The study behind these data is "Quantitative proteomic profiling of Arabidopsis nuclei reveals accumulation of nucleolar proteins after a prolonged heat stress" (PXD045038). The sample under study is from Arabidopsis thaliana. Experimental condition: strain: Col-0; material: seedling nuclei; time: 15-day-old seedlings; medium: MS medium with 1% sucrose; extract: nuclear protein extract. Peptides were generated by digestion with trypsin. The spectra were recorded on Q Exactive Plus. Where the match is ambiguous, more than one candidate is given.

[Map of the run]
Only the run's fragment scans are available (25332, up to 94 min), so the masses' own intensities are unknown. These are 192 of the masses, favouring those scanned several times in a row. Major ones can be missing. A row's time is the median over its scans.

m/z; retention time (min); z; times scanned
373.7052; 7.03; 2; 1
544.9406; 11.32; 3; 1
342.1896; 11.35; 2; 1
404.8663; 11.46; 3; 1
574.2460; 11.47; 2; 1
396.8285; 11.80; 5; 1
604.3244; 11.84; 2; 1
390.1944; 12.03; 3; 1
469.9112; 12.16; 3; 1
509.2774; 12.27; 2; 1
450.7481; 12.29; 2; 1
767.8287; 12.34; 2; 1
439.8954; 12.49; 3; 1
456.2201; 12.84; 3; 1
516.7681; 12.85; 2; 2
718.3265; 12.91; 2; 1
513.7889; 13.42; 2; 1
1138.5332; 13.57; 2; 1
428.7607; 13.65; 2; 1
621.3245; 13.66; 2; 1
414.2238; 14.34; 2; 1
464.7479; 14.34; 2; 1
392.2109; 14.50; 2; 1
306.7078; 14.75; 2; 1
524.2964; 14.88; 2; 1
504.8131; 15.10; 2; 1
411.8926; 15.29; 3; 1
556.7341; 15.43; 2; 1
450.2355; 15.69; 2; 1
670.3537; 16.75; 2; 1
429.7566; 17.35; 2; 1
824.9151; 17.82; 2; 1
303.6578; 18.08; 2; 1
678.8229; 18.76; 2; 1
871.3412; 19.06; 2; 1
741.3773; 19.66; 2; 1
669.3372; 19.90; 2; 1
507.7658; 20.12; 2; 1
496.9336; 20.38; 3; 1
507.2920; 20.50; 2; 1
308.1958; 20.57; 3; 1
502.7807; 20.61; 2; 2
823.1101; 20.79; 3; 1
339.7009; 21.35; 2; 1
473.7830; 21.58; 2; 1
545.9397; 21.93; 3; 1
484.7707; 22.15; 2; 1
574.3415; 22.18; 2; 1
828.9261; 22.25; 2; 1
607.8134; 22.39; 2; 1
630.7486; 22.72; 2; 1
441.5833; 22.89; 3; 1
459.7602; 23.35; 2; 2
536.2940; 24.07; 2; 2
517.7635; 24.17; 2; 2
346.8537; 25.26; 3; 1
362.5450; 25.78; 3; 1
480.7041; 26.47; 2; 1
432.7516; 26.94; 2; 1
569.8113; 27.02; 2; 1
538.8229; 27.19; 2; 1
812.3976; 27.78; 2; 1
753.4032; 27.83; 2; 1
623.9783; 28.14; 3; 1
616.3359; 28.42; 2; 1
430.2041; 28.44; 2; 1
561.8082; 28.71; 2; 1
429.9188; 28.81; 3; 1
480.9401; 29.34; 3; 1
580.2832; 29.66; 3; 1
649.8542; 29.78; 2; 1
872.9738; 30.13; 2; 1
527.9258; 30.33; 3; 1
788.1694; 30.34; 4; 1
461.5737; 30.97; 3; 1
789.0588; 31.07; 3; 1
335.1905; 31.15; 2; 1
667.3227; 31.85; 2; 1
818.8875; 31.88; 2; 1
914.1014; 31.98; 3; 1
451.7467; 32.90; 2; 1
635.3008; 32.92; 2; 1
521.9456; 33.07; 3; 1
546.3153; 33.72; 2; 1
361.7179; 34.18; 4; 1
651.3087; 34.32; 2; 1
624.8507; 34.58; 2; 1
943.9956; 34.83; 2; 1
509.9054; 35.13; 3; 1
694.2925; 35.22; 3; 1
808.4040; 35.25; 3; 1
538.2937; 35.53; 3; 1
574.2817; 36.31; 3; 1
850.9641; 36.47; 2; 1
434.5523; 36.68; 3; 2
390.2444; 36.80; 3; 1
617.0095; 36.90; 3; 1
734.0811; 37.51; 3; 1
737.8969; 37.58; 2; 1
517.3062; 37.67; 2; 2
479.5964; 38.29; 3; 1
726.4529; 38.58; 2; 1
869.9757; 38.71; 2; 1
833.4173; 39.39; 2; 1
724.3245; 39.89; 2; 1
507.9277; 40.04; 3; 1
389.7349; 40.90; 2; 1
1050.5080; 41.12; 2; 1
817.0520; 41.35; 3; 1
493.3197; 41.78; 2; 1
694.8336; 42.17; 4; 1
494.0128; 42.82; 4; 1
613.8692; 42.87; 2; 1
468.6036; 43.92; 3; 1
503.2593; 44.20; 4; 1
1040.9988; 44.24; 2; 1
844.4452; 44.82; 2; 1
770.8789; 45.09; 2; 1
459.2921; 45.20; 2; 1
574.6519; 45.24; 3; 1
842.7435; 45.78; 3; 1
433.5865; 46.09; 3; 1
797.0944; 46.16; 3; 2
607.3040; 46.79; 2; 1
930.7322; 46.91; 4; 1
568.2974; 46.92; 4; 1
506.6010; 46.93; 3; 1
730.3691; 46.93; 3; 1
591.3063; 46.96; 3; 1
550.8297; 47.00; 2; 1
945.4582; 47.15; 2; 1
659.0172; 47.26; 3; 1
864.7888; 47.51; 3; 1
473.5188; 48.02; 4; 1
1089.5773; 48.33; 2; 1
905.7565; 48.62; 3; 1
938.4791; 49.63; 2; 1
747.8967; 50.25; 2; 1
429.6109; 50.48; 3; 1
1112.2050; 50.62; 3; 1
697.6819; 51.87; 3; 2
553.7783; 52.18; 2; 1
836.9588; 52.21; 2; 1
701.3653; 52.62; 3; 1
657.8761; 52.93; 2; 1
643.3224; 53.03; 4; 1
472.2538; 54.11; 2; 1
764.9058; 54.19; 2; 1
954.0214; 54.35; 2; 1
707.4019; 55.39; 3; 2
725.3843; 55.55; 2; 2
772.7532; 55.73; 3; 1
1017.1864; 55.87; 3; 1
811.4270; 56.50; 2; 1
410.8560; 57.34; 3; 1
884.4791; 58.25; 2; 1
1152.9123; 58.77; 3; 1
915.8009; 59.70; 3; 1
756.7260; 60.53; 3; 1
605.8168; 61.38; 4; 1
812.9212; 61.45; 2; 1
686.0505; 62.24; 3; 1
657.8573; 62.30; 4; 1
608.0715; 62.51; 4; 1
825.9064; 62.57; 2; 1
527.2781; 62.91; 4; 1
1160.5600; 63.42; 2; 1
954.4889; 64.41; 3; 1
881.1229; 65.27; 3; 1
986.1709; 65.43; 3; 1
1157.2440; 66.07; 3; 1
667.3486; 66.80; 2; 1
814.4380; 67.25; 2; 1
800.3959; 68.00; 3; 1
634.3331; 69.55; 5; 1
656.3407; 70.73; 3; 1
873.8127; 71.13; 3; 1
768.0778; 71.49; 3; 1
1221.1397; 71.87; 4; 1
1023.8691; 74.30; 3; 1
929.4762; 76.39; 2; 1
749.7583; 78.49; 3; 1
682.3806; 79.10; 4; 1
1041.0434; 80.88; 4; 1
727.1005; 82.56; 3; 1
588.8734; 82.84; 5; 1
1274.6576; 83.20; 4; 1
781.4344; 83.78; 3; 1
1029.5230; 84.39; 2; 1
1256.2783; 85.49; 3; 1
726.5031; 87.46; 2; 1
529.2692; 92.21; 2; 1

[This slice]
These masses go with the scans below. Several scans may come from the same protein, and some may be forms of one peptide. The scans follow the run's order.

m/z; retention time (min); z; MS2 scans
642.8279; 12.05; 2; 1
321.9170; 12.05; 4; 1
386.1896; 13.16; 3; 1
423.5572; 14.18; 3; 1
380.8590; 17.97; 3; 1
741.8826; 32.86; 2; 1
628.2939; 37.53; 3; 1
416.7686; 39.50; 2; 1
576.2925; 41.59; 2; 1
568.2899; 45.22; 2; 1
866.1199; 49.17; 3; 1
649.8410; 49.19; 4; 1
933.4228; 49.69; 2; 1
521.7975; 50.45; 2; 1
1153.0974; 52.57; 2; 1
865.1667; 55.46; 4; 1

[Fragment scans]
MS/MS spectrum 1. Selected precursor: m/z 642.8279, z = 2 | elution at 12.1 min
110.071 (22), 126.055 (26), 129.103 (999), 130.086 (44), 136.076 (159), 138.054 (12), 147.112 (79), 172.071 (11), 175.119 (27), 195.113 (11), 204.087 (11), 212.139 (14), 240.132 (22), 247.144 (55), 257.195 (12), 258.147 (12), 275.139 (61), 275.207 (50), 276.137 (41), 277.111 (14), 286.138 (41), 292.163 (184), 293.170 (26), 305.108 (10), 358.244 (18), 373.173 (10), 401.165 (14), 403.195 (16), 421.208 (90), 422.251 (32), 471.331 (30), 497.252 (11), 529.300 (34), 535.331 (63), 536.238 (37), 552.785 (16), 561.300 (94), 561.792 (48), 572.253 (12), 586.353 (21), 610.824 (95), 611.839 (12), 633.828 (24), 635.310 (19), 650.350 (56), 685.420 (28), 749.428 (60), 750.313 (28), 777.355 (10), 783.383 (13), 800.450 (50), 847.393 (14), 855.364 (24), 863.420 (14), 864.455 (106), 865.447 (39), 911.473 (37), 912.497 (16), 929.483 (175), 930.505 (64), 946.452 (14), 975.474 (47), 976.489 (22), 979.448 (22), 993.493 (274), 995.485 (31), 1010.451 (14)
Top candidate: YKEDVDLM[+15.9949]KK
Match confidence: 99%
Next best: none in contention
Labelled peaks:
m/z 129.103: y(1)-18
m/z 130.086: y(1)-17
m/z 136.076: imm. Y
m/z 147.112: y(1)
m/z 258.147: int KE
m/z 275.139: b(2)-17
m/z 275.207: y(2)
m/z 276.137: int M[+15.9949]K
m/z 292.163: b(2)
m/z 358.244: y(3)-64
m/z 373.173: int KED
m/z 403.195: b(3)-18
m/z 421.208: b(3)
m/z 422.251: y(3)
m/z 471.331: y(4)-64
m/z 497.252: y(8)(2+)
m/z 529.300: y(9)-64(2+)
m/z 535.331: y(4)
m/z 536.238: b(4)
m/z 552.785: y(9)-17(2+)
m/z 561.300: y(9)(2+)
m/z 633.828: precursor-18(2+)
m/z 635.310: b(5)
m/z 650.350: y(5)
m/z 749.428: y(6)
m/z 800.450: y(7)-64
m/z 863.420: b(7)
m/z 864.455: y(7)
m/z 946.452: b(8)-64
m/z 975.474: y(8)-18
m/z 993.493: y(8)
m/z 1010.451: b(8)

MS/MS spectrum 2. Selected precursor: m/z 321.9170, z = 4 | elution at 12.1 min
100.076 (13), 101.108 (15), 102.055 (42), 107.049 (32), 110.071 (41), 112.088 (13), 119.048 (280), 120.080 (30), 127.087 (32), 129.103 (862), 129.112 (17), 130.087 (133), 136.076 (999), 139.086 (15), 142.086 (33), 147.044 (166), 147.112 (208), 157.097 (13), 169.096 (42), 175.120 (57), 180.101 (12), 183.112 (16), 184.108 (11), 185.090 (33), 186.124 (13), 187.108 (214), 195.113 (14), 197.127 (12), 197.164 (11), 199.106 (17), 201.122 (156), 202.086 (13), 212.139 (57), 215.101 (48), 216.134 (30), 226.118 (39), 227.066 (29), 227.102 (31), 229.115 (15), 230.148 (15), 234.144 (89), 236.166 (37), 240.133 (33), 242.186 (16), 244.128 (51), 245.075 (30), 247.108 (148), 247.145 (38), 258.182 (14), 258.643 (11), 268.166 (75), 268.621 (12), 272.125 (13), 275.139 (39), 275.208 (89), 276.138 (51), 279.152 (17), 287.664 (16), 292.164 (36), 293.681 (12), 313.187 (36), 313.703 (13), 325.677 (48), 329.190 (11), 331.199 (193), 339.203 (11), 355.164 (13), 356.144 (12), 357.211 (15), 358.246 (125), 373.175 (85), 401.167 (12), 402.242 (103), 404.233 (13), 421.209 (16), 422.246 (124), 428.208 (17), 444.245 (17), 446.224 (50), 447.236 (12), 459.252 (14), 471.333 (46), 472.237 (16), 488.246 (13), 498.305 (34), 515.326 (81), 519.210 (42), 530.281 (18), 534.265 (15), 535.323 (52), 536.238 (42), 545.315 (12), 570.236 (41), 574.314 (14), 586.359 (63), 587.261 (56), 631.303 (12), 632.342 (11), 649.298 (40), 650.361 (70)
Same neutral mass as scan 1, at another charge and at about the same time. Shared peaks include scan 1's b(2), b(3), b(4), y(1), y(2), y(3), y(4) and y(5).
Top candidate: YKEDVDLM[+15.9949]KK
Match confidence: 99%
Next best: none in contention
Labelled peaks:
m/z 101.108: imm. K
m/z 102.055: imm. E
m/z 129.103: y(1)-18
m/z 130.087: y(1)-17
m/z 136.076: imm. Y
m/z 147.112: y(1)
m/z 236.166: y(4)-64(2+)
m/z 258.182: y(2)-17
m/z 268.166: y(4)(2+)
m/z 268.621: b(4)(2+)
m/z 275.139: b(2)-17
m/z 275.208: y(2)
m/z 292.164: b(2)
m/z 293.681: y(5)-64(2+)
m/z 325.677: y(5)(2+)
m/z 358.246: y(3)-64
m/z 404.233: y(3)-18
m/z 421.209: b(3)
m/z 422.246: y(3)
m/z 472.237: int KEDV
m/z 488.246: y(8)-18(2+)
m/z 519.210: b(4)-17
m/z 535.323: y(4)
m/z 536.238: b(4)
m/z 586.359: y(5)-64
m/z 632.342: y(5)-18
m/z 650.361: y(5)

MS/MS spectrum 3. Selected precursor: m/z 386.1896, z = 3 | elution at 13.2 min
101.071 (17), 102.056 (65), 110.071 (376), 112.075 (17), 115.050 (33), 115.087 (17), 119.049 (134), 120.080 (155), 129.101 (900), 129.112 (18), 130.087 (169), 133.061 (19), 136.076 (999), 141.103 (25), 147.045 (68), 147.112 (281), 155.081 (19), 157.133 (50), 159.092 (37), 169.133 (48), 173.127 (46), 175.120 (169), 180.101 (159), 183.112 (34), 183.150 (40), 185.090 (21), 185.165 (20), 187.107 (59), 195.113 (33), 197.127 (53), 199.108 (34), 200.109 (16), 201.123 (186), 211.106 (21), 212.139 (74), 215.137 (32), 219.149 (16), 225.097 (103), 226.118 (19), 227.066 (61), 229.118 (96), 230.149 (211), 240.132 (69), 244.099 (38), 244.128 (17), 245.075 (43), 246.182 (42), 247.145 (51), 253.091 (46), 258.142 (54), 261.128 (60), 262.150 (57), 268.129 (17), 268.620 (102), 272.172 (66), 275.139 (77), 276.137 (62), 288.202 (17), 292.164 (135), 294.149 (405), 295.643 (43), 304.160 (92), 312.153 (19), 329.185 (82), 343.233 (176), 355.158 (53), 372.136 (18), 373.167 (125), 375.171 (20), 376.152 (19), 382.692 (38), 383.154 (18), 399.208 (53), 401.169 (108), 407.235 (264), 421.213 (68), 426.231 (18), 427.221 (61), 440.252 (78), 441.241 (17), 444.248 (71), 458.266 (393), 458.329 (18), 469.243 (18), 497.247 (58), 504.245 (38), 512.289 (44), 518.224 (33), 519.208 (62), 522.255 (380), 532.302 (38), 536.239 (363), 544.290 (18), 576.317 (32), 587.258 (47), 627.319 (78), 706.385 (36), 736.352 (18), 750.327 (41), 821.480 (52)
Relative to scan 2, this peptide measures about 128.09 Da lighter. The peaks in common include scan 2's b(2), b(3), b(4), b(4)(2+) and y(1). Shifted by that mass: that scan's y(3) to 294.149 (y(2) here), y(4) to 407.235 (y(3) here).
Top candidate: YKEDVDLM[+15.9949]K
Match confidence: 99%
Next best: none in contention
Labelled peaks:
m/z 102.056: imm. E
m/z 129.101: y(1)-18
m/z 130.087: y(1)-17
m/z 136.076: imm. Y
m/z 147.112: y(1)
m/z 211.106: b(3)(2+)
m/z 230.149: y(2)-64
m/z 268.620: b(4)(2+)
m/z 275.139: b(2)-17
m/z 276.137: y(2)-18
m/z 292.164: b(2)
m/z 294.149: y(2)
m/z 343.233: y(3)-64
m/z 376.152: int DLM[+15.9949]
m/z 407.235: y(3)
m/z 421.213: b(3)
m/z 497.247: y(8)(2+)
m/z 504.245: y(4)-18
m/z 518.224: b(4)-18
m/z 519.208: b(4)-17
m/z 522.255: y(4)
m/z 536.239: b(4)
m/z 736.352: y(6)
m/z 750.327: b(6)

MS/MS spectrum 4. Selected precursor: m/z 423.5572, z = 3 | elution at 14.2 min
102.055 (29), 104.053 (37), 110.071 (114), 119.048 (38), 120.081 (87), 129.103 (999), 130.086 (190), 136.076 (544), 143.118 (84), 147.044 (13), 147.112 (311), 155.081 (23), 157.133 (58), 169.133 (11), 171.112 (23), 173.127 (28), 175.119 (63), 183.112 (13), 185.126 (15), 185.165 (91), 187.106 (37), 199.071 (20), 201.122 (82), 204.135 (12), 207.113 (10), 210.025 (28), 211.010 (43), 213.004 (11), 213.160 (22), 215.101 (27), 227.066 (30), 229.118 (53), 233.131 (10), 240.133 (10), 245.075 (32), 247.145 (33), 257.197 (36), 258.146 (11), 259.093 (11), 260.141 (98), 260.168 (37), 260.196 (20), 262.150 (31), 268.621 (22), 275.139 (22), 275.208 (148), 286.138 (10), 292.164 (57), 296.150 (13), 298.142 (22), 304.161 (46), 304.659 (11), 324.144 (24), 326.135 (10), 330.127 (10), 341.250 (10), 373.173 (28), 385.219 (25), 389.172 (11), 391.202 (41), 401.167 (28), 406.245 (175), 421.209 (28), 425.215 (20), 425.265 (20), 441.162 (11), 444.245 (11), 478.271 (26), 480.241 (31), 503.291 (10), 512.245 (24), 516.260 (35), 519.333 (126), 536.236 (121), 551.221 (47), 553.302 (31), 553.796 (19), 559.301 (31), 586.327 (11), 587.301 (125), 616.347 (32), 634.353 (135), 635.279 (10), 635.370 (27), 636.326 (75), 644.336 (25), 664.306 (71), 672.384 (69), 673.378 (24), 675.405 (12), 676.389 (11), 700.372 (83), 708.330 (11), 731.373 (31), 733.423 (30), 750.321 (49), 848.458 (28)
Against scan 2, the neutral mass is about 15.99 Da lighter. Shared peaks include that scan's b(2), b(3), b(4), b(4)(2+), y(1) and y(2). Shifted by that mass, divided by the ion's charge: that scan's y(4) to 519.333, y(4)(2+) to 260.168.
Top candidate: YKEDVDLMKK
Match confidence: 99%
Next best: none in contention
Labelled peaks:
m/z 102.055: imm. E
m/z 104.053: imm. M
m/z 129.103: y(1)-18
m/z 130.086: y(1)-17
m/z 136.076: imm. Y
m/z 147.112: y(1)
m/z 257.197: y(2)-18
m/z 260.168: y(4)(2+)
m/z 268.621: b(4)(2+)
m/z 275.139: b(2)-17
m/z 275.208: y(2)
m/z 292.164: b(2)
m/z 330.127: int DVD
m/z 373.173: int KED
m/z 406.245: y(3)
m/z 421.209: b(3)
m/z 480.241: y(8)-18(2+)
m/z 519.333: y(4)
m/z 536.236: b(4)
m/z 553.302: y(9)(2+)
m/z 616.347: y(5)-18
m/z 634.353: y(5)
m/z 733.423: y(6)
m/z 750.321: b(6)
m/z 848.458: y(7)

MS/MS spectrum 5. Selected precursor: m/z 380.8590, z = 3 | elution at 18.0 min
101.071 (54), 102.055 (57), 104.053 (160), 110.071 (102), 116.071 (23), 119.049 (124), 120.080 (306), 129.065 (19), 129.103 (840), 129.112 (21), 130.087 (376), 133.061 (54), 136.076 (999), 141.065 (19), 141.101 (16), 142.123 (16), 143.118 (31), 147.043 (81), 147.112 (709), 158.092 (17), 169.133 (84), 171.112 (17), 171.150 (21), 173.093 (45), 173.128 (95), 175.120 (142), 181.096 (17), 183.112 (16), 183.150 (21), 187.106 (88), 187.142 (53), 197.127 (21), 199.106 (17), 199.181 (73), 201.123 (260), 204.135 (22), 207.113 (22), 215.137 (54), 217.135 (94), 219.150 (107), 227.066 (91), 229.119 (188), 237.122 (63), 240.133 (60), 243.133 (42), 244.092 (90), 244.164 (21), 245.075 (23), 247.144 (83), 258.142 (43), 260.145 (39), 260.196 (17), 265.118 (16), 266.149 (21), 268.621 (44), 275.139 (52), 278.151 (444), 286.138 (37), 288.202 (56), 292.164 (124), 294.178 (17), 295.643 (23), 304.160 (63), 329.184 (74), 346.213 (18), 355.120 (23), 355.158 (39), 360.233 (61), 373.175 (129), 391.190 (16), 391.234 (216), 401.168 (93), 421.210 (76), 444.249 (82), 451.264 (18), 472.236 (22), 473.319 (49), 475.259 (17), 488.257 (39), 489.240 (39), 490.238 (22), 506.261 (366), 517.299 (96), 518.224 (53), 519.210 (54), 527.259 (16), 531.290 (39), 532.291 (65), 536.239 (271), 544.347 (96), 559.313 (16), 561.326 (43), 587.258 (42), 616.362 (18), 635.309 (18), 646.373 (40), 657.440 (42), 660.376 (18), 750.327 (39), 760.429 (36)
Relative to scan 3, this peptide measures about 15.99 Da lighter. Shared peaks include that scan's b(2), b(3), b(4), b(4)(2+), b(6) and y(1). Moved by the same mass: scan 3's y(2) to 278.151, y(3) to 391.234, y(4) to 506.261.
Top candidate: YKEDVDLMK
Match confidence: 99%
Next best: none in contention
Labelled peaks:
m/z 102.055: imm. E
m/z 104.053: imm. M
m/z 129.103: y(1)-18
m/z 130.087: y(1)-17
m/z 136.076: imm. Y
m/z 147.112: y(1)
m/z 201.123: int DL-28
m/z 227.066: int ED-18
m/z 229.119: int DL
m/z 240.133: int KE-18
m/z 245.075: int ED
m/z 258.142: int KE
m/z 268.621: b(4)(2+)
m/z 275.139: b(2)-17
m/z 278.151: y(2)
m/z 292.164: b(2)
m/z 391.234: y(3)
m/z 421.210: b(3)
m/z 472.236: int KEDV
m/z 488.257: y(4)-18
m/z 489.240: y(4)-17
m/z 506.261: y(4)
m/z 518.224: b(4)-18
m/z 519.210: b(4)-17
m/z 536.239: b(4)
m/z 635.309: b(5)
m/z 750.327: b(6)

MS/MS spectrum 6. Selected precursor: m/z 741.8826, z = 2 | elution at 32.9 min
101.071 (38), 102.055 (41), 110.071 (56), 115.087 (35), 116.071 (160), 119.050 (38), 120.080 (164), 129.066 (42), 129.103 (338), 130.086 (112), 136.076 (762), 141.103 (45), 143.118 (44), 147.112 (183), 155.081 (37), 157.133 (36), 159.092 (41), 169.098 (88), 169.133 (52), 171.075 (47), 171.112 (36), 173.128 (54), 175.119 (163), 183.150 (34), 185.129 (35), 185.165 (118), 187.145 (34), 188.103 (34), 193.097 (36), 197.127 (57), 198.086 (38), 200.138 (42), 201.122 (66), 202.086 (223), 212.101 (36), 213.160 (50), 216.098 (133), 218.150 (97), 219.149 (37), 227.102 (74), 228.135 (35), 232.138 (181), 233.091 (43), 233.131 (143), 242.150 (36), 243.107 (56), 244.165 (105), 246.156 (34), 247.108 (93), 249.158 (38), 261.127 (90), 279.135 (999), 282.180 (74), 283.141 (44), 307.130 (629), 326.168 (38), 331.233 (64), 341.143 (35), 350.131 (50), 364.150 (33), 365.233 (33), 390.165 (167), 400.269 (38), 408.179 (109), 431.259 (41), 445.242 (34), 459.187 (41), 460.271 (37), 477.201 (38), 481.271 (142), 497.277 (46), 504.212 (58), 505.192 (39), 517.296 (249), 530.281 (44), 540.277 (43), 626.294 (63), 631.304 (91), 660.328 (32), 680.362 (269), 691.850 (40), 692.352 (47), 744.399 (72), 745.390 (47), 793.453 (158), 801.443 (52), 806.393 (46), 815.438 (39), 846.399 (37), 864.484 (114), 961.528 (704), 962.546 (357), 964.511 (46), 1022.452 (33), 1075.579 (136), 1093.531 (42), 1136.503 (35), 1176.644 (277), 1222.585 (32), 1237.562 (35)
Top candidate: no peptide assigned

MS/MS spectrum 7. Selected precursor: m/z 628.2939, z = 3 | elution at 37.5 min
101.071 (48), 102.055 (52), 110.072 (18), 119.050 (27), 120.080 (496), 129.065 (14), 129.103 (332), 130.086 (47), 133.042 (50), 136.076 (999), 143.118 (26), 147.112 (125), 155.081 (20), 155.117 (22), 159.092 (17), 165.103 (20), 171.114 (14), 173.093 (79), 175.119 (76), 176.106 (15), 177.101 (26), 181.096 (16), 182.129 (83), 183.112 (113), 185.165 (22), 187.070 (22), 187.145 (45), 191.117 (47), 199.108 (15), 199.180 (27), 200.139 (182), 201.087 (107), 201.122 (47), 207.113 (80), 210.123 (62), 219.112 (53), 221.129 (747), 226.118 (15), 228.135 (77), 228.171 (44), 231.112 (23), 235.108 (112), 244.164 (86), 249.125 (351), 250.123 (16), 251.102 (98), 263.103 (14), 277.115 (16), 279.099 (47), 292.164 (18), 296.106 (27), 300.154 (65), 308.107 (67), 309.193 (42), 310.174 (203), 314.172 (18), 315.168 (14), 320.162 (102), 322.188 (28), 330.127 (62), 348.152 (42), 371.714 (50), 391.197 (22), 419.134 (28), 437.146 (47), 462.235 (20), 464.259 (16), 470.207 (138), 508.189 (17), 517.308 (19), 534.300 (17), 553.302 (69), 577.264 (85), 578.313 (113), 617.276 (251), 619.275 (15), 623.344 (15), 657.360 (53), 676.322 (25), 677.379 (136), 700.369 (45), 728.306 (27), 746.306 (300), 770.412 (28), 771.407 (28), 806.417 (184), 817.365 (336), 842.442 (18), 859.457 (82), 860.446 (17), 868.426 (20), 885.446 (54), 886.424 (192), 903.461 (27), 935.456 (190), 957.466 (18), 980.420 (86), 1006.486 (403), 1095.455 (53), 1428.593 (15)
Top candidate: QVVKDFADYAEFC[+57.0215]YK
Match confidence: 99%
Next best: none in contention
Labelled peaks:
m/z 101.071: a(1)
m/z 102.055: imm. E
m/z 120.080: imm. F
m/z 129.103: y(1)-18
m/z 130.086: y(1)-17
m/z 133.042: imm. C(cam)
m/z 136.076: imm. Y
m/z 147.112: y(1)
m/z 173.093: int AE-28
m/z 187.070: int AD
m/z 191.117: int FA-28
m/z 200.139: a(2)
m/z 201.087: int AE
m/z 207.113: int YA-28
m/z 210.123: b(2)-18
m/z 219.112: int FA
m/z 228.135: b(2)
m/z 228.171: int VK
m/z 235.108: int YA
m/z 251.102: int DY-28
m/z 263.103: int DF
m/z 279.099: int DY
m/z 292.164: y(2)-18
m/z 308.107: int FC[+57.0215]
m/z 309.193: b(3)-18
m/z 310.174: y(2)
m/z 391.197: int KDF
m/z 462.235: int KDFA
m/z 470.207: y(3)
m/z 508.189: int AEFC[+57.0215]
m/z 553.302: b(5)-17
m/z 617.276: y(4)
m/z 700.369: b(6)-17
m/z 728.306: y(5)-18
m/z 746.306: y(5)
m/z 770.412: b(7)-18
m/z 771.407: b(7)-17
m/z 817.365: y(6)
m/z 885.446: b(8)-18
m/z 886.424: b(8)-17
m/z 903.461: b(8)
m/z 980.420: y(7)
m/z 1095.455: y(8)
m/z 1428.593: y(11)

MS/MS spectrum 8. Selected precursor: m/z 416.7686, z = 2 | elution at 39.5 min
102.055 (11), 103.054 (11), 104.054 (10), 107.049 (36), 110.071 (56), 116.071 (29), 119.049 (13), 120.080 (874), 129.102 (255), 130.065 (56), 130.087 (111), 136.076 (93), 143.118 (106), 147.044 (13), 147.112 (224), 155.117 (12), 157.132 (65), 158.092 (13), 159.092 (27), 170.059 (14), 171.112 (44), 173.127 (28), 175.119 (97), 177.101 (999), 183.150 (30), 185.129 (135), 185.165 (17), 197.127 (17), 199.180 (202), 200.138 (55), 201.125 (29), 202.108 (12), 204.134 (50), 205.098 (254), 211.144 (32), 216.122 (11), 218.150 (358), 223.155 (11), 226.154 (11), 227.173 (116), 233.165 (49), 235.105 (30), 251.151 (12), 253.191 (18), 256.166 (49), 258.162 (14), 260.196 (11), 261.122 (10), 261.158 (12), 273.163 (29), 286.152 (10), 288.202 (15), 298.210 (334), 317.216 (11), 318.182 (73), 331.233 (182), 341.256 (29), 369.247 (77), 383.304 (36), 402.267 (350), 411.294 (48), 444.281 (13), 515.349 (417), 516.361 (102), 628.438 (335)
Top candidate: GFIIAIAK
Match confidence: 99%
Next best: none in contention
Labelled peaks:
m/z 120.080: imm. F
m/z 129.102: y(1)-18
m/z 130.087: y(1)-17
m/z 147.112: y(1)
m/z 157.132: int IA-28
m/z 177.101: a(2)
m/z 185.129: int IA
m/z 199.180: int II-28
m/z 200.138: y(2)-18
m/z 201.125: y(2)-17
m/z 205.098: b(2)
m/z 218.150: y(2)
m/z 227.173: int II
m/z 233.165: int FI-28
m/z 256.166: int AIA
m/z 261.158: int FI
m/z 298.210: int IIA
m/z 318.182: b(3)
m/z 331.233: y(3)
m/z 369.247: int IAIA
m/z 402.267: y(4)
m/z 411.294: int IIAI
m/z 515.349: y(5)
m/z 628.438: y(6)

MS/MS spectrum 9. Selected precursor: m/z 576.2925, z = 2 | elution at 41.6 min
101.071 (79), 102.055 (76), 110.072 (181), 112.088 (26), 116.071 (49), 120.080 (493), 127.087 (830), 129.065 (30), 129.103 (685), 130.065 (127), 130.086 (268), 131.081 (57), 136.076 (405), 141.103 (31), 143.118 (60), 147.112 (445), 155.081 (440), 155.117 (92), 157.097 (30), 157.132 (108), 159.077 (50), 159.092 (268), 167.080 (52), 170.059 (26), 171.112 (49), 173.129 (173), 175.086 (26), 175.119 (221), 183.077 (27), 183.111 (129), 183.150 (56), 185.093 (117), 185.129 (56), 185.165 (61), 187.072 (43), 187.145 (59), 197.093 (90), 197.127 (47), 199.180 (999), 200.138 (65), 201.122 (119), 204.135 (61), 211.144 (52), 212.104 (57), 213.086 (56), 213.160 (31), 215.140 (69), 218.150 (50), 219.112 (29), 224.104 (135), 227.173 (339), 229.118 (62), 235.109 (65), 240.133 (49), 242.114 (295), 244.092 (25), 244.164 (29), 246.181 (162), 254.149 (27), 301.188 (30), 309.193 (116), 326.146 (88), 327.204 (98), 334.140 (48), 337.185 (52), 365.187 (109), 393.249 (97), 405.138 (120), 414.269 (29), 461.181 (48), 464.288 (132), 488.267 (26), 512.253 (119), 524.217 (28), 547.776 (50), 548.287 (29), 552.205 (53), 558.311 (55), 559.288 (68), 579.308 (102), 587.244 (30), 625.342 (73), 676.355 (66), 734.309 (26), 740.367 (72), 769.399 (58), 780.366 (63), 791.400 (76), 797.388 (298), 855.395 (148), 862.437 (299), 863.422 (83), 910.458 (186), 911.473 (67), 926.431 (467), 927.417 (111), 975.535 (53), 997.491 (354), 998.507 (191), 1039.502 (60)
Top candidate: GPSIW[+31.9898]DAFVK
Match confidence: 90%
Next best: none in contention
Labelled peaks:
m/z 120.080: imm. F
m/z 127.087: a(2)
m/z 129.103: y(1)-18
m/z 130.086: y(1)-17
m/z 147.112: y(1)
m/z 155.081: b(2)
m/z 159.092: imm. W
m/z 224.104: b(3)-18
m/z 242.114: b(3)
m/z 246.181: y(2)
m/z 334.140: int DAF
m/z 337.185: b(4)-18
m/z 393.249: y(3)
m/z 405.138: int W[+31.9898]DA
m/z 464.288: y(4)
m/z 547.776: y(9)(2+)
m/z 552.205: int W[+31.9898]DAF
m/z 579.308: y(5)
m/z 780.366: y(6)-17
m/z 797.388: y(6)
m/z 910.458: y(7)
m/z 997.491: y(8)

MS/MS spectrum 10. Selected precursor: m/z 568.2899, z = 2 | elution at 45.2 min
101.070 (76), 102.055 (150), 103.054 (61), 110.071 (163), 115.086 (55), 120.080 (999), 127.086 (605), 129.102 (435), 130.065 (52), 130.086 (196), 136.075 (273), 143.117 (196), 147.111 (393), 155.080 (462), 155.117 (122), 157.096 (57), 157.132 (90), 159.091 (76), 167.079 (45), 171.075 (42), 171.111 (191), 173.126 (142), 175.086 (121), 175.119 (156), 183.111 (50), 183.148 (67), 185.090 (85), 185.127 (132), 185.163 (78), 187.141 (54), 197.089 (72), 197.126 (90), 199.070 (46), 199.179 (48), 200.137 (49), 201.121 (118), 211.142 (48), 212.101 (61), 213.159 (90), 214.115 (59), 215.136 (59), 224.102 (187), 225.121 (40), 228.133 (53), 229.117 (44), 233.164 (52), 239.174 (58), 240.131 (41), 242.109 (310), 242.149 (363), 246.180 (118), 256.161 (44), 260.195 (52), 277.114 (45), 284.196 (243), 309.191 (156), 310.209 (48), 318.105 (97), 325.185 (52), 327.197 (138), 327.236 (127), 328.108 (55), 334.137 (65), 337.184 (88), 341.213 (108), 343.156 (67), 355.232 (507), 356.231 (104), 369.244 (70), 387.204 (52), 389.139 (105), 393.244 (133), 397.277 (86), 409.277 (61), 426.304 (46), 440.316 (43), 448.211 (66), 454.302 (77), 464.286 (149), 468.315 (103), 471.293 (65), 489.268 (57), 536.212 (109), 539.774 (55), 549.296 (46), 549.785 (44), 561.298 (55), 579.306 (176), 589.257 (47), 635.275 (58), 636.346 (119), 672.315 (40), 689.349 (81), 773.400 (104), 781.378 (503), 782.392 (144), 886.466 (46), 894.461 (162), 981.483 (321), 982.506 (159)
Relative to scan 9, this peptide measures about 16.01 Da lighter. Shared peaks include that scan's b(2), b(3), y(1), y(2), y(3), y(4) and y(5). Shifted by that mass, divided by the ion's charge: scan 9's y(6) to 781.378, y(7) to 894.461, y(8) to 981.483, y(9)(2+) to 539.774.
Top candidate: GPSIW[+15.9949]DAFVK
Match confidence: 90%
Next best: none in contention
Labelled peaks:
m/z 120.080: imm. F
m/z 127.086: a(2)
m/z 129.102: y(1)-18
m/z 130.086: y(1)-17
m/z 147.111: y(1)
m/z 155.080: b(2)
m/z 159.091: imm. W
m/z 214.115: a(3)
m/z 224.102: b(3)-18
m/z 242.109: b(3)
m/z 246.180: y(2)
m/z 334.137: int DAF
m/z 337.184: b(4)-18
m/z 389.139: int W[+15.9949]DA
m/z 393.244: y(3)
m/z 464.286: y(4)
m/z 539.774: y(9)(2+)
m/z 561.298: y(5)-18
m/z 579.306: y(5)
m/z 781.378: y(6)
m/z 894.461: y(7)
m/z 981.483: y(8)

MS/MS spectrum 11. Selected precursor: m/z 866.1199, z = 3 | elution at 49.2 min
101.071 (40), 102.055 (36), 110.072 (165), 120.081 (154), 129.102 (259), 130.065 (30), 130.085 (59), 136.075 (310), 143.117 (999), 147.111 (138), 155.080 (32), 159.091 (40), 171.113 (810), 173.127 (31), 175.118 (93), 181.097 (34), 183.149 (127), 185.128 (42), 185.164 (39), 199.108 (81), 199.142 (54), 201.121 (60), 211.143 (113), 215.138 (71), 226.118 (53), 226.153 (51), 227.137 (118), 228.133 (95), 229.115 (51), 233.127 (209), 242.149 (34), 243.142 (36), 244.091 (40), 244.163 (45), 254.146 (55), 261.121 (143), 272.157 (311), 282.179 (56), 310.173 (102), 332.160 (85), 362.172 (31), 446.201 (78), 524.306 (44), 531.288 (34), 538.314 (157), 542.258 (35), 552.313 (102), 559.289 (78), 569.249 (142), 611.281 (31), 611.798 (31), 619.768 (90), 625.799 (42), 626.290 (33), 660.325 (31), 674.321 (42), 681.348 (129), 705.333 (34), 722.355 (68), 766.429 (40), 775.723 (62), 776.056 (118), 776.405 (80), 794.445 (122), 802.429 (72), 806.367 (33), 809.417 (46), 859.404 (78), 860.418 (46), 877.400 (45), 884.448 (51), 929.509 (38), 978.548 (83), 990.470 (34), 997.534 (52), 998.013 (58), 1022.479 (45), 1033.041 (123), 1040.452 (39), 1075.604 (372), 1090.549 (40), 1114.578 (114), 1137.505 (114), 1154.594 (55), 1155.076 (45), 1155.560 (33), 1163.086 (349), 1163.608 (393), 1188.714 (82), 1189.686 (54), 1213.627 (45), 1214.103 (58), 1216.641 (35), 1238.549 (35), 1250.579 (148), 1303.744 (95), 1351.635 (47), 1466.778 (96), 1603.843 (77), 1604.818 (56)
Top candidate: GITPYANLYHYDLPLALENKYK
Match confidence: 99%
Next best: none in contention
Labelled peaks:
m/z 102.055: imm. E
m/z 110.072: imm. H
m/z 129.102: y(1)-18
m/z 130.085: y(1)-17
m/z 136.075: imm. Y
m/z 143.117: a(2)
m/z 147.111: y(1)
m/z 171.113: b(2)
m/z 181.097: int TP-18
m/z 183.149: int LP-28
m/z 185.128: int LA
m/z 199.108: int TP
m/z 211.143: int LP
m/z 215.138: int IT
m/z 228.133: int NL
m/z 233.127: int PY-28
m/z 243.142: int NK
m/z 244.091: int EN
m/z 244.163: a(3)
m/z 254.146: b(3)-18
m/z 261.121: int PY
m/z 272.157: b(3)
m/z 282.179: int PLA
m/z 310.173: y(2)
m/z 332.160: int PYA
m/z 362.172: int TPY
m/z 446.201: int PYAN
m/z 524.306: int PLALE
m/z 538.314: y(9)(2+)
m/z 552.313: y(4)
m/z 559.289: int PYANL
m/z 681.348: y(5)
m/z 722.355: int PYANLY
m/z 794.445: y(6)
m/z 802.429: y(13)(2+)
m/z 809.417: y(20)(3+)
m/z 978.548: y(8)
m/z 997.534: y(16)(2+)
m/z 1033.041: y(17)(2+)
m/z 1075.604: y(9)
m/z 1114.578: y(18)(2+)
m/z 1154.594: y(19)-17(2+)
m/z 1163.086: y(19)(2+)
m/z 1188.714: y(10)
m/z 1213.627: y(20)(2+)
m/z 1216.641: b(21)-18(2+)
m/z 1303.744: y(11)
m/z 1466.778: y(12)
m/z 1603.843: y(13)

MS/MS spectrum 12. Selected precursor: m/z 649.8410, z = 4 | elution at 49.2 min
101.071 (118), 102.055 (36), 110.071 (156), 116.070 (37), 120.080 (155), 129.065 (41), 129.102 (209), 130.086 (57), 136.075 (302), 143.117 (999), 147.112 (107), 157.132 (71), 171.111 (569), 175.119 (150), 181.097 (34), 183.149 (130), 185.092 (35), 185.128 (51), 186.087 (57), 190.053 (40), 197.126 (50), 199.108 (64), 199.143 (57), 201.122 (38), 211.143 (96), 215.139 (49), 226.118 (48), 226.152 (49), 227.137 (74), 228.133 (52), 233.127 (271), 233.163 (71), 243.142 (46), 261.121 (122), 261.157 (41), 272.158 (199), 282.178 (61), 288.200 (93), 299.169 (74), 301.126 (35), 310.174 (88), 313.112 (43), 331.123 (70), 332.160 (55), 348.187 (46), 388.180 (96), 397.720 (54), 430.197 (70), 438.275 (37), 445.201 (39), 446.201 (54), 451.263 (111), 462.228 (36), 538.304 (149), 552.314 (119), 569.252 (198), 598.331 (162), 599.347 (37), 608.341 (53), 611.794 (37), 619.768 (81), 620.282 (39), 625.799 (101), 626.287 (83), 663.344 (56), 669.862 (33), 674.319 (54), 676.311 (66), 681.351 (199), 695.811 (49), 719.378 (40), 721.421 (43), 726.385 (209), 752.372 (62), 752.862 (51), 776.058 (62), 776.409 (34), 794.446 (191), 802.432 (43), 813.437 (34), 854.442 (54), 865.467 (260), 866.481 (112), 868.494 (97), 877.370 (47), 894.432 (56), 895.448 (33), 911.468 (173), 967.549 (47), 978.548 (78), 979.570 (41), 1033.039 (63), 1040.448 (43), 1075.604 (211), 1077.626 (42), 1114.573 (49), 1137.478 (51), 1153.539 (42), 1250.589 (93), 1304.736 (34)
The same neutral mass as scan 11, in a different charge state and at about the same time. Recurring here: that scan's y(5), y(6), y(8), y(9), y(9)(2+), y(13)(2+), y(17)(2+) and y(18)(2+).
Top candidate: GITPYANLYHYDLPLALENKYK
Match confidence: 99%
Next best: none in contention
Labelled peaks:
m/z 102.055: imm. E
m/z 110.071: imm. H
m/z 129.102: y(1)-18
m/z 130.086: y(1)-17
m/z 136.075: imm. Y
m/z 143.117: a(2)
m/z 147.112: y(1)
m/z 157.132: int LA-28
m/z 171.111: b(2)
m/z 181.097: int TP-18
m/z 183.149: int LP-28
m/z 185.128: int LA
m/z 186.087: int AN
m/z 197.126: int IT-18
m/z 199.108: int TP
m/z 211.143: int LP
m/z 215.139: int IT
m/z 228.133: int NL
m/z 233.127: int PY-28
m/z 243.142: int NK
m/z 261.121: int PY
m/z 272.158: b(3)
m/z 282.178: int PLA
m/z 299.169: int ANL
m/z 301.126: int YH
m/z 310.174: y(2)
m/z 332.160: int PYA
m/z 397.720: y(6)(2+)
m/z 438.275: y(3)
m/z 446.201: int PYAN
m/z 462.228: int YANL
m/z 538.304: y(9)(2+)
m/z 552.314: y(4)
m/z 663.344: y(5)-18
m/z 681.351: y(5)
m/z 695.811: b(12)-18(2+)
m/z 752.372: b(13)-18(2+)
m/z 752.862: b(13)-17(2+)
m/z 776.409: y(6)-18
m/z 794.446: y(6)
m/z 802.432: y(13)(2+)
m/z 865.467: y(7)
m/z 978.548: y(8)
m/z 1033.039: y(17)(2+)
m/z 1075.604: y(9)
m/z 1114.573: y(18)(2+)

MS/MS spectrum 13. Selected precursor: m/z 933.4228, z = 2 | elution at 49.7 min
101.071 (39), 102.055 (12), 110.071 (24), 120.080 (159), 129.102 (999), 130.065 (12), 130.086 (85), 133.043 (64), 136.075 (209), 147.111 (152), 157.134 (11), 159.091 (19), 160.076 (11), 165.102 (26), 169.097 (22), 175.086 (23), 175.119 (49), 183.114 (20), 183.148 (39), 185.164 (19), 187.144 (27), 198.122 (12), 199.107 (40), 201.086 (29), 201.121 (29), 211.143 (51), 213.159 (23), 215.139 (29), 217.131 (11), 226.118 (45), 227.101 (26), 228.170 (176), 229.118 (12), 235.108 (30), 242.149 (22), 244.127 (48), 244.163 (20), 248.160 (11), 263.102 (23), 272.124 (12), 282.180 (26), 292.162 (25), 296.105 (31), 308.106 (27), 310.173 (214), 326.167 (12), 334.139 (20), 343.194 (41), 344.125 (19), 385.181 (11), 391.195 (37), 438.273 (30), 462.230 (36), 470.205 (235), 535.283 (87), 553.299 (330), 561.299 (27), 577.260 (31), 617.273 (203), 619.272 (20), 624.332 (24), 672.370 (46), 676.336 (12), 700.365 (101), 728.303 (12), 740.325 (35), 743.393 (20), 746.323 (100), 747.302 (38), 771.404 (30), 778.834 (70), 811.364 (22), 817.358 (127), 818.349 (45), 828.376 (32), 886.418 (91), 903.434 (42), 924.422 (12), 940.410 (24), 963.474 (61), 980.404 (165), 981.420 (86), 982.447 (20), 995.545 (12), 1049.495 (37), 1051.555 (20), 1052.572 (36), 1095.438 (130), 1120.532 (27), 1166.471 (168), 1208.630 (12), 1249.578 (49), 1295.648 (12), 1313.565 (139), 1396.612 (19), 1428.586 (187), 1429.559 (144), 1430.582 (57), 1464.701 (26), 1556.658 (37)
Relative to scan 7, the neutral mass is about 17.03 Da lighter. Shared peaks include scan 7's y(1), y(3), y(4), y(5), y(6), y(7), y(8) and y(11). Moved by the same mass: scan 7's b(8) to 886.418.
Top candidate: [-17.0265]-QVVKDFADYAEFC[+57.0215]YK
Match confidence: 99%
Next best: none in contention
Labelled peaks:
m/z 101.071: imm. Q
m/z 102.055: imm. E
m/z 120.080: imm. F
m/z 129.102: y(1)-18
m/z 130.086: y(1)-17
m/z 133.043: imm. C(cam)
m/z 136.075: imm. Y
m/z 147.111: y(1)
m/z 183.114: a(2)
m/z 201.086: int AE
m/z 228.170: int VK
m/z 235.108: int YA
m/z 244.127: int KD
m/z 263.102: int DF
m/z 282.180: a(3)
m/z 292.162: b(3)-18
m/z 308.106: int FC[+57.0215]
m/z 310.173: b(3)
m/z 334.139: int DFA
m/z 391.195: int KDF
m/z 438.273: b(4)
m/z 470.205: y(3)
m/z 535.283: b(5)-18
m/z 553.299: b(5)
m/z 617.273: y(4)
m/z 672.370: a(6)
m/z 700.365: b(6)
m/z 728.303: y(5)-18
m/z 746.323: y(5)
m/z 771.404: b(7)
m/z 778.834: b(13)(2+)
m/z 817.358: y(6)
m/z 828.376: y(13)(2+)
m/z 886.418: b(8)
m/z 924.422: precursor-18(2+)
m/z 980.404: y(7)
m/z 1049.495: b(9)
m/z 1095.438: y(8)
m/z 1120.532: b(10)
m/z 1166.471: y(9)
m/z 1249.578: b(11)
m/z 1313.565: y(10)
m/z 1428.586: y(11)
m/z 1556.658: b(13)

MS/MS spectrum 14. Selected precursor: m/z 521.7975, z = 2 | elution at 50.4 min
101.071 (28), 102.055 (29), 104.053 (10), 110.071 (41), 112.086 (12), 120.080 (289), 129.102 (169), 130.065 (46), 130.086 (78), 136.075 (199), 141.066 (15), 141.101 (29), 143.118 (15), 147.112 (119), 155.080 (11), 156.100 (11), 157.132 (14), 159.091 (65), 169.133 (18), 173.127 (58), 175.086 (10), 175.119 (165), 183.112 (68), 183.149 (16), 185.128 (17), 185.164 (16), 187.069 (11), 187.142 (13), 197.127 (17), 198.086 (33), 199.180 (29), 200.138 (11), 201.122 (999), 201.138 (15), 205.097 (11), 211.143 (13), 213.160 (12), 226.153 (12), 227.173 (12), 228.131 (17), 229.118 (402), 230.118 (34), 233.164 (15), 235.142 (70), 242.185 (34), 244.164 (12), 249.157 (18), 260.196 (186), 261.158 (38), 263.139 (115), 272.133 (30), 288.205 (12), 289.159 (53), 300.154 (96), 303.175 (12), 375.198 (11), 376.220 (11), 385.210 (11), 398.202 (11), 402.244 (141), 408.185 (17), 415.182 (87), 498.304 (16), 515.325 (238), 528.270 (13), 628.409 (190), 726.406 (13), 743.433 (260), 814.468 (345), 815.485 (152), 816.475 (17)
Top candidate: DLADILLNR
Match confidence: 99%
Next best: none in contention
Labelled peaks:
m/z 112.086: imm. R-17
m/z 157.132: int LA-28
m/z 175.119: y(1)
m/z 185.128: int LA
m/z 187.069: int AD
m/z 199.180: int IL-28
m/z 201.122: a(2)
m/z 227.173: int IL
m/z 229.118: b(2)
m/z 272.133: y(2)-17
m/z 289.159: y(2)
m/z 300.154: b(3)
m/z 402.244: y(3)
m/z 415.182: b(4)
m/z 498.304: y(4)-17
m/z 515.325: y(4)
m/z 528.270: b(5)
m/z 628.409: y(5)
m/z 726.406: y(6)-17
m/z 743.433: y(6)
m/z 814.468: y(7)

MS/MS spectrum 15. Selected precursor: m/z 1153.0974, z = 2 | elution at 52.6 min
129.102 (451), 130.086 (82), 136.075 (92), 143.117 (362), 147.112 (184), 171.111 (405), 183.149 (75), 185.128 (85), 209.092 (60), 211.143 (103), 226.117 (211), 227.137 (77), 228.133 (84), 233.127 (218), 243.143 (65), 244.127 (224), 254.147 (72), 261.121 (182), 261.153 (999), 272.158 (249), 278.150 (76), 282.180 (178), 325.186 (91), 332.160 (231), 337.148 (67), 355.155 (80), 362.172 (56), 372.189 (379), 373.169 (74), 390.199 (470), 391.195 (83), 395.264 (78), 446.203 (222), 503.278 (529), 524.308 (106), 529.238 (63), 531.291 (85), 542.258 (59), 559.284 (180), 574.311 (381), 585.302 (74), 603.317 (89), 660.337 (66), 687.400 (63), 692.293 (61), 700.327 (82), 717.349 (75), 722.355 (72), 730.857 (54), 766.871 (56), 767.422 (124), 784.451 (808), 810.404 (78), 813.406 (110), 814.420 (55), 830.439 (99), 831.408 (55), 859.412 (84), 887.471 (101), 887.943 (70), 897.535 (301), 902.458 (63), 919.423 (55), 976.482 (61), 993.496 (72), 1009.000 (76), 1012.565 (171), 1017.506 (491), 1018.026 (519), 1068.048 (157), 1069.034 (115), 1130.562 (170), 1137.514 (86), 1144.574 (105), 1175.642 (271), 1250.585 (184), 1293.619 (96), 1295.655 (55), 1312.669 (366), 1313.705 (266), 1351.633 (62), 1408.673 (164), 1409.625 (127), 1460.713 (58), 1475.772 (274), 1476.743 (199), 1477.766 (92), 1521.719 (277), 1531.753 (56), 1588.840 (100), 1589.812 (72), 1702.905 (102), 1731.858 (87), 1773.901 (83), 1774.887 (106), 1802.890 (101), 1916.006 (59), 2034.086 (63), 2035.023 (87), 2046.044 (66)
Compared with scan 12, this peptide measures about 291.15 Da lighter. Shared peaks include scan 12's b(2), b(3) and y(1). Shifted by that mass: scan 12's y(4) to 261.153 (y(2) here), y(5) to 390.199 (y(3) here), y(7) to 574.311 (y(5) here), y(8) to 687.400 (y(6) here), y(9) to 784.451 (y(7) here).
Top candidate: GITPYANLYHYDLPLALENK
Match confidence: 99%
Next best: none in contention
Labelled peaks:
m/z 129.102: y(1)-18
m/z 130.086: y(1)-17
m/z 136.075: imm. Y
m/z 143.117: a(2)
m/z 147.112: y(1)
m/z 171.111: b(2)
m/z 183.149: int LP-28
m/z 185.128: int LA
m/z 211.143: int LP
m/z 228.133: int NL
m/z 233.127: int PY-28
m/z 243.143: y(2)-18
m/z 244.127: y(2)-17
m/z 254.147: b(3)-18
m/z 261.121: int PY
m/z 261.153: y(2)
m/z 272.158: b(3)
m/z 282.180: int PLA
m/z 332.160: int PYA
m/z 372.189: y(3)-18
m/z 373.169: y(3)-17
m/z 390.199: y(3)
m/z 391.195: int NLY
m/z 395.264: int LPLA
m/z 446.203: int PYAN
m/z 503.278: y(4)
m/z 524.308: int PLALE
m/z 529.238: int HYDL
m/z 559.284: int PYANL
m/z 574.311: y(5)
m/z 585.302: b(6)-18
m/z 603.317: b(6)
m/z 687.400: y(6)
m/z 700.327: b(7)-17
m/z 717.349: b(7)
m/z 767.422: y(7)-17
m/z 784.451: y(7)
m/z 813.406: b(8)-17
m/z 830.439: b(8)
m/z 887.471: y(15)(2+)
m/z 897.535: y(8)
m/z 976.482: b(9)-17
m/z 993.496: b(9)
m/z 1009.000: y(17)-17(2+)
m/z 1012.565: y(9)
m/z 1017.506: y(17)(2+)
m/z 1068.048: y(18)(2+)
m/z 1130.562: b(10)
m/z 1144.574: precursor-17(2+)
m/z 1175.642: y(10)
m/z 1293.619: b(11)
m/z 1295.655: y(11)-17
m/z 1312.669: y(11)
m/z 1408.673: b(12)
m/z 1475.772: y(12)
m/z 1521.719: b(13)
m/z 1588.840: y(13)
m/z 1702.905: y(14)
m/z 1731.858: b(15)
m/z 1773.901: y(15)
m/z 1802.890: b(16)
m/z 1916.006: b(17)

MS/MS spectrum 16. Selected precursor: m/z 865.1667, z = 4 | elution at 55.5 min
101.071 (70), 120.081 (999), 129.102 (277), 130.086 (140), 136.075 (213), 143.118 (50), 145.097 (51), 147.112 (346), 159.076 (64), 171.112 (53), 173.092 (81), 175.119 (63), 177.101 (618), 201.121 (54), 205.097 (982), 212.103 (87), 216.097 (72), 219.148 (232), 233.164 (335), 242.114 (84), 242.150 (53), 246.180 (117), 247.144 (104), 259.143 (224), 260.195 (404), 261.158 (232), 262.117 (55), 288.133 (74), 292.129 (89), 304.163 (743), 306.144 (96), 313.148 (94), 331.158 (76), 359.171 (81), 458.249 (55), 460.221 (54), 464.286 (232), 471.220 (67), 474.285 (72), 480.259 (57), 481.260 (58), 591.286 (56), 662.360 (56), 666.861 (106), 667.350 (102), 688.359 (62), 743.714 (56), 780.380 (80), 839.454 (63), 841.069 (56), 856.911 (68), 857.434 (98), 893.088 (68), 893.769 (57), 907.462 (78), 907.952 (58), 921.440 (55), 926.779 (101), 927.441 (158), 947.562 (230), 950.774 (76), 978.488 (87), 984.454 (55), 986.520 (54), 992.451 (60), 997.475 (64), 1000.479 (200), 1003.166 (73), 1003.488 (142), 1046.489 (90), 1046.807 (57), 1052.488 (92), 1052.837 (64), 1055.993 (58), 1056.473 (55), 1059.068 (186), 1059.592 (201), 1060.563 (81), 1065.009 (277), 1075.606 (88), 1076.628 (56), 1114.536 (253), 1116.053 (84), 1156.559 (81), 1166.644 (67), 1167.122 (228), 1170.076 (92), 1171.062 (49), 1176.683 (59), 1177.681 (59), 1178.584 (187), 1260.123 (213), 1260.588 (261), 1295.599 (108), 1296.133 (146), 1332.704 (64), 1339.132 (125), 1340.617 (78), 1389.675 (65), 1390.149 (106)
Compared with scan 9, the neutral mass is about 2306.07 Da heavier. Shared peaks include scan 9's y(1), y(2) and y(4).
Top candidate: GFVFGTATSAYQVEGETHQDGRGPSIWDAFVK
Match confidence: 90%
Next best: none in contention
Labelled peaks:
m/z 101.071: imm. Q
m/z 120.081: imm. F
m/z 129.102: y(1)-18
m/z 130.086: y(1)-17
m/z 136.075: imm. Y
m/z 145.097: int TA-28
m/z 147.112: y(1)
m/z 159.076: int GT
m/z 173.092: int TA
m/z 177.101: a(2)
m/z 201.121: int SI
m/z 205.097: b(2)
m/z 219.148: int FV-28
m/z 242.114: int GPS
m/z 246.180: y(2)
m/z 247.144: int FV
m/z 288.133: int FGT-18
m/z 292.129: int YQ
m/z 304.163: b(3)
m/z 306.144: int FGT
m/z 331.158: int GTAT
m/z 464.286: y(4)
m/z 591.286: b(6)-18
m/z 666.861: y(12)(2+)
m/z 893.088: y(24)(3+)
m/z 907.462: y(16)(2+)
m/z 921.440: b(10)-18
m/z 926.779: y(25)(3+)
m/z 1000.479: y(18)(2+)
m/z 1055.993: y(19)-18(2+)
m/z 1056.473: y(19)-17(2+)
m/z 1065.009: y(19)(2+)
m/z 1114.536: y(20)(2+)
m/z 1170.076: y(21)-17(2+)
m/z 1178.584: y(21)(2+)
m/z 1260.123: y(22)(2+)
m/z 1295.599: y(23)(2+)
m/z 1332.704: y(12)
m/z 1339.132: y(24)(2+)
m/z 1389.675: y(25)(2+)

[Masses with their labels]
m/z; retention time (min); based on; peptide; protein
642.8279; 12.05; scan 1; YKEDVDLM[+15.9949]KK; BGLU44
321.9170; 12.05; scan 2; YKEDVDLM[+15.9949]KK; BGLU44
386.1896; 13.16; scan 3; YKEDVDLM[+15.9949]K; BGLU44
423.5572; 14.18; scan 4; YKEDVDLMKK; BGLU44
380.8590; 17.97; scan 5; YKEDVDLMK; BGLU44
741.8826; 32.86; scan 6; not assigned; -
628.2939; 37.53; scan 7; QVVKDFADYAEFC[+57.0215]YK; BGLU44
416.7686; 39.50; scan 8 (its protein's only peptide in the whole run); GFIIAIAK; HVA22F (rests on one peptide)
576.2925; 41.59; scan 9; GPSIW[+31.9898]DAFVK; BGLU44 (or a close relative)
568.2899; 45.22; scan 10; GPSIW[+15.9949]DAFVK; BGLU44 (or a close relative)
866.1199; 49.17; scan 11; GITPYANLYHYDLPLALENKYK; BGLU44
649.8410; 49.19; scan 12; GITPYANLYHYDLPLALENKYK; BGLU44
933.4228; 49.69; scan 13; [-17.0265]-QVVKDFADYAEFC[+57.0215]YK; BGLU44
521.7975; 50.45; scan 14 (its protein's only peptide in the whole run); DLADILLNR; NOP2B (rests on one peptide)
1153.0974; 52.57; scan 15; GITPYANLYHYDLPLALENK; BGLU44
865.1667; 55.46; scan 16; GFVFGTATSAYQVEGETHQDGRGPSIWDAFVK; BGLU44

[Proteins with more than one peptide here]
- Scans 1, 2, 3, 4, 5, 7, 9, 10, 11, 12, 13, 15 and 16: 7 peptides of Beta-glucosidase 44 (BGLU44, Q9LV33). These scans cover residues 47-78, 99-108, 150-171 and 177-191 of its 512 residues. 1 of the peptides could also come from a close relative.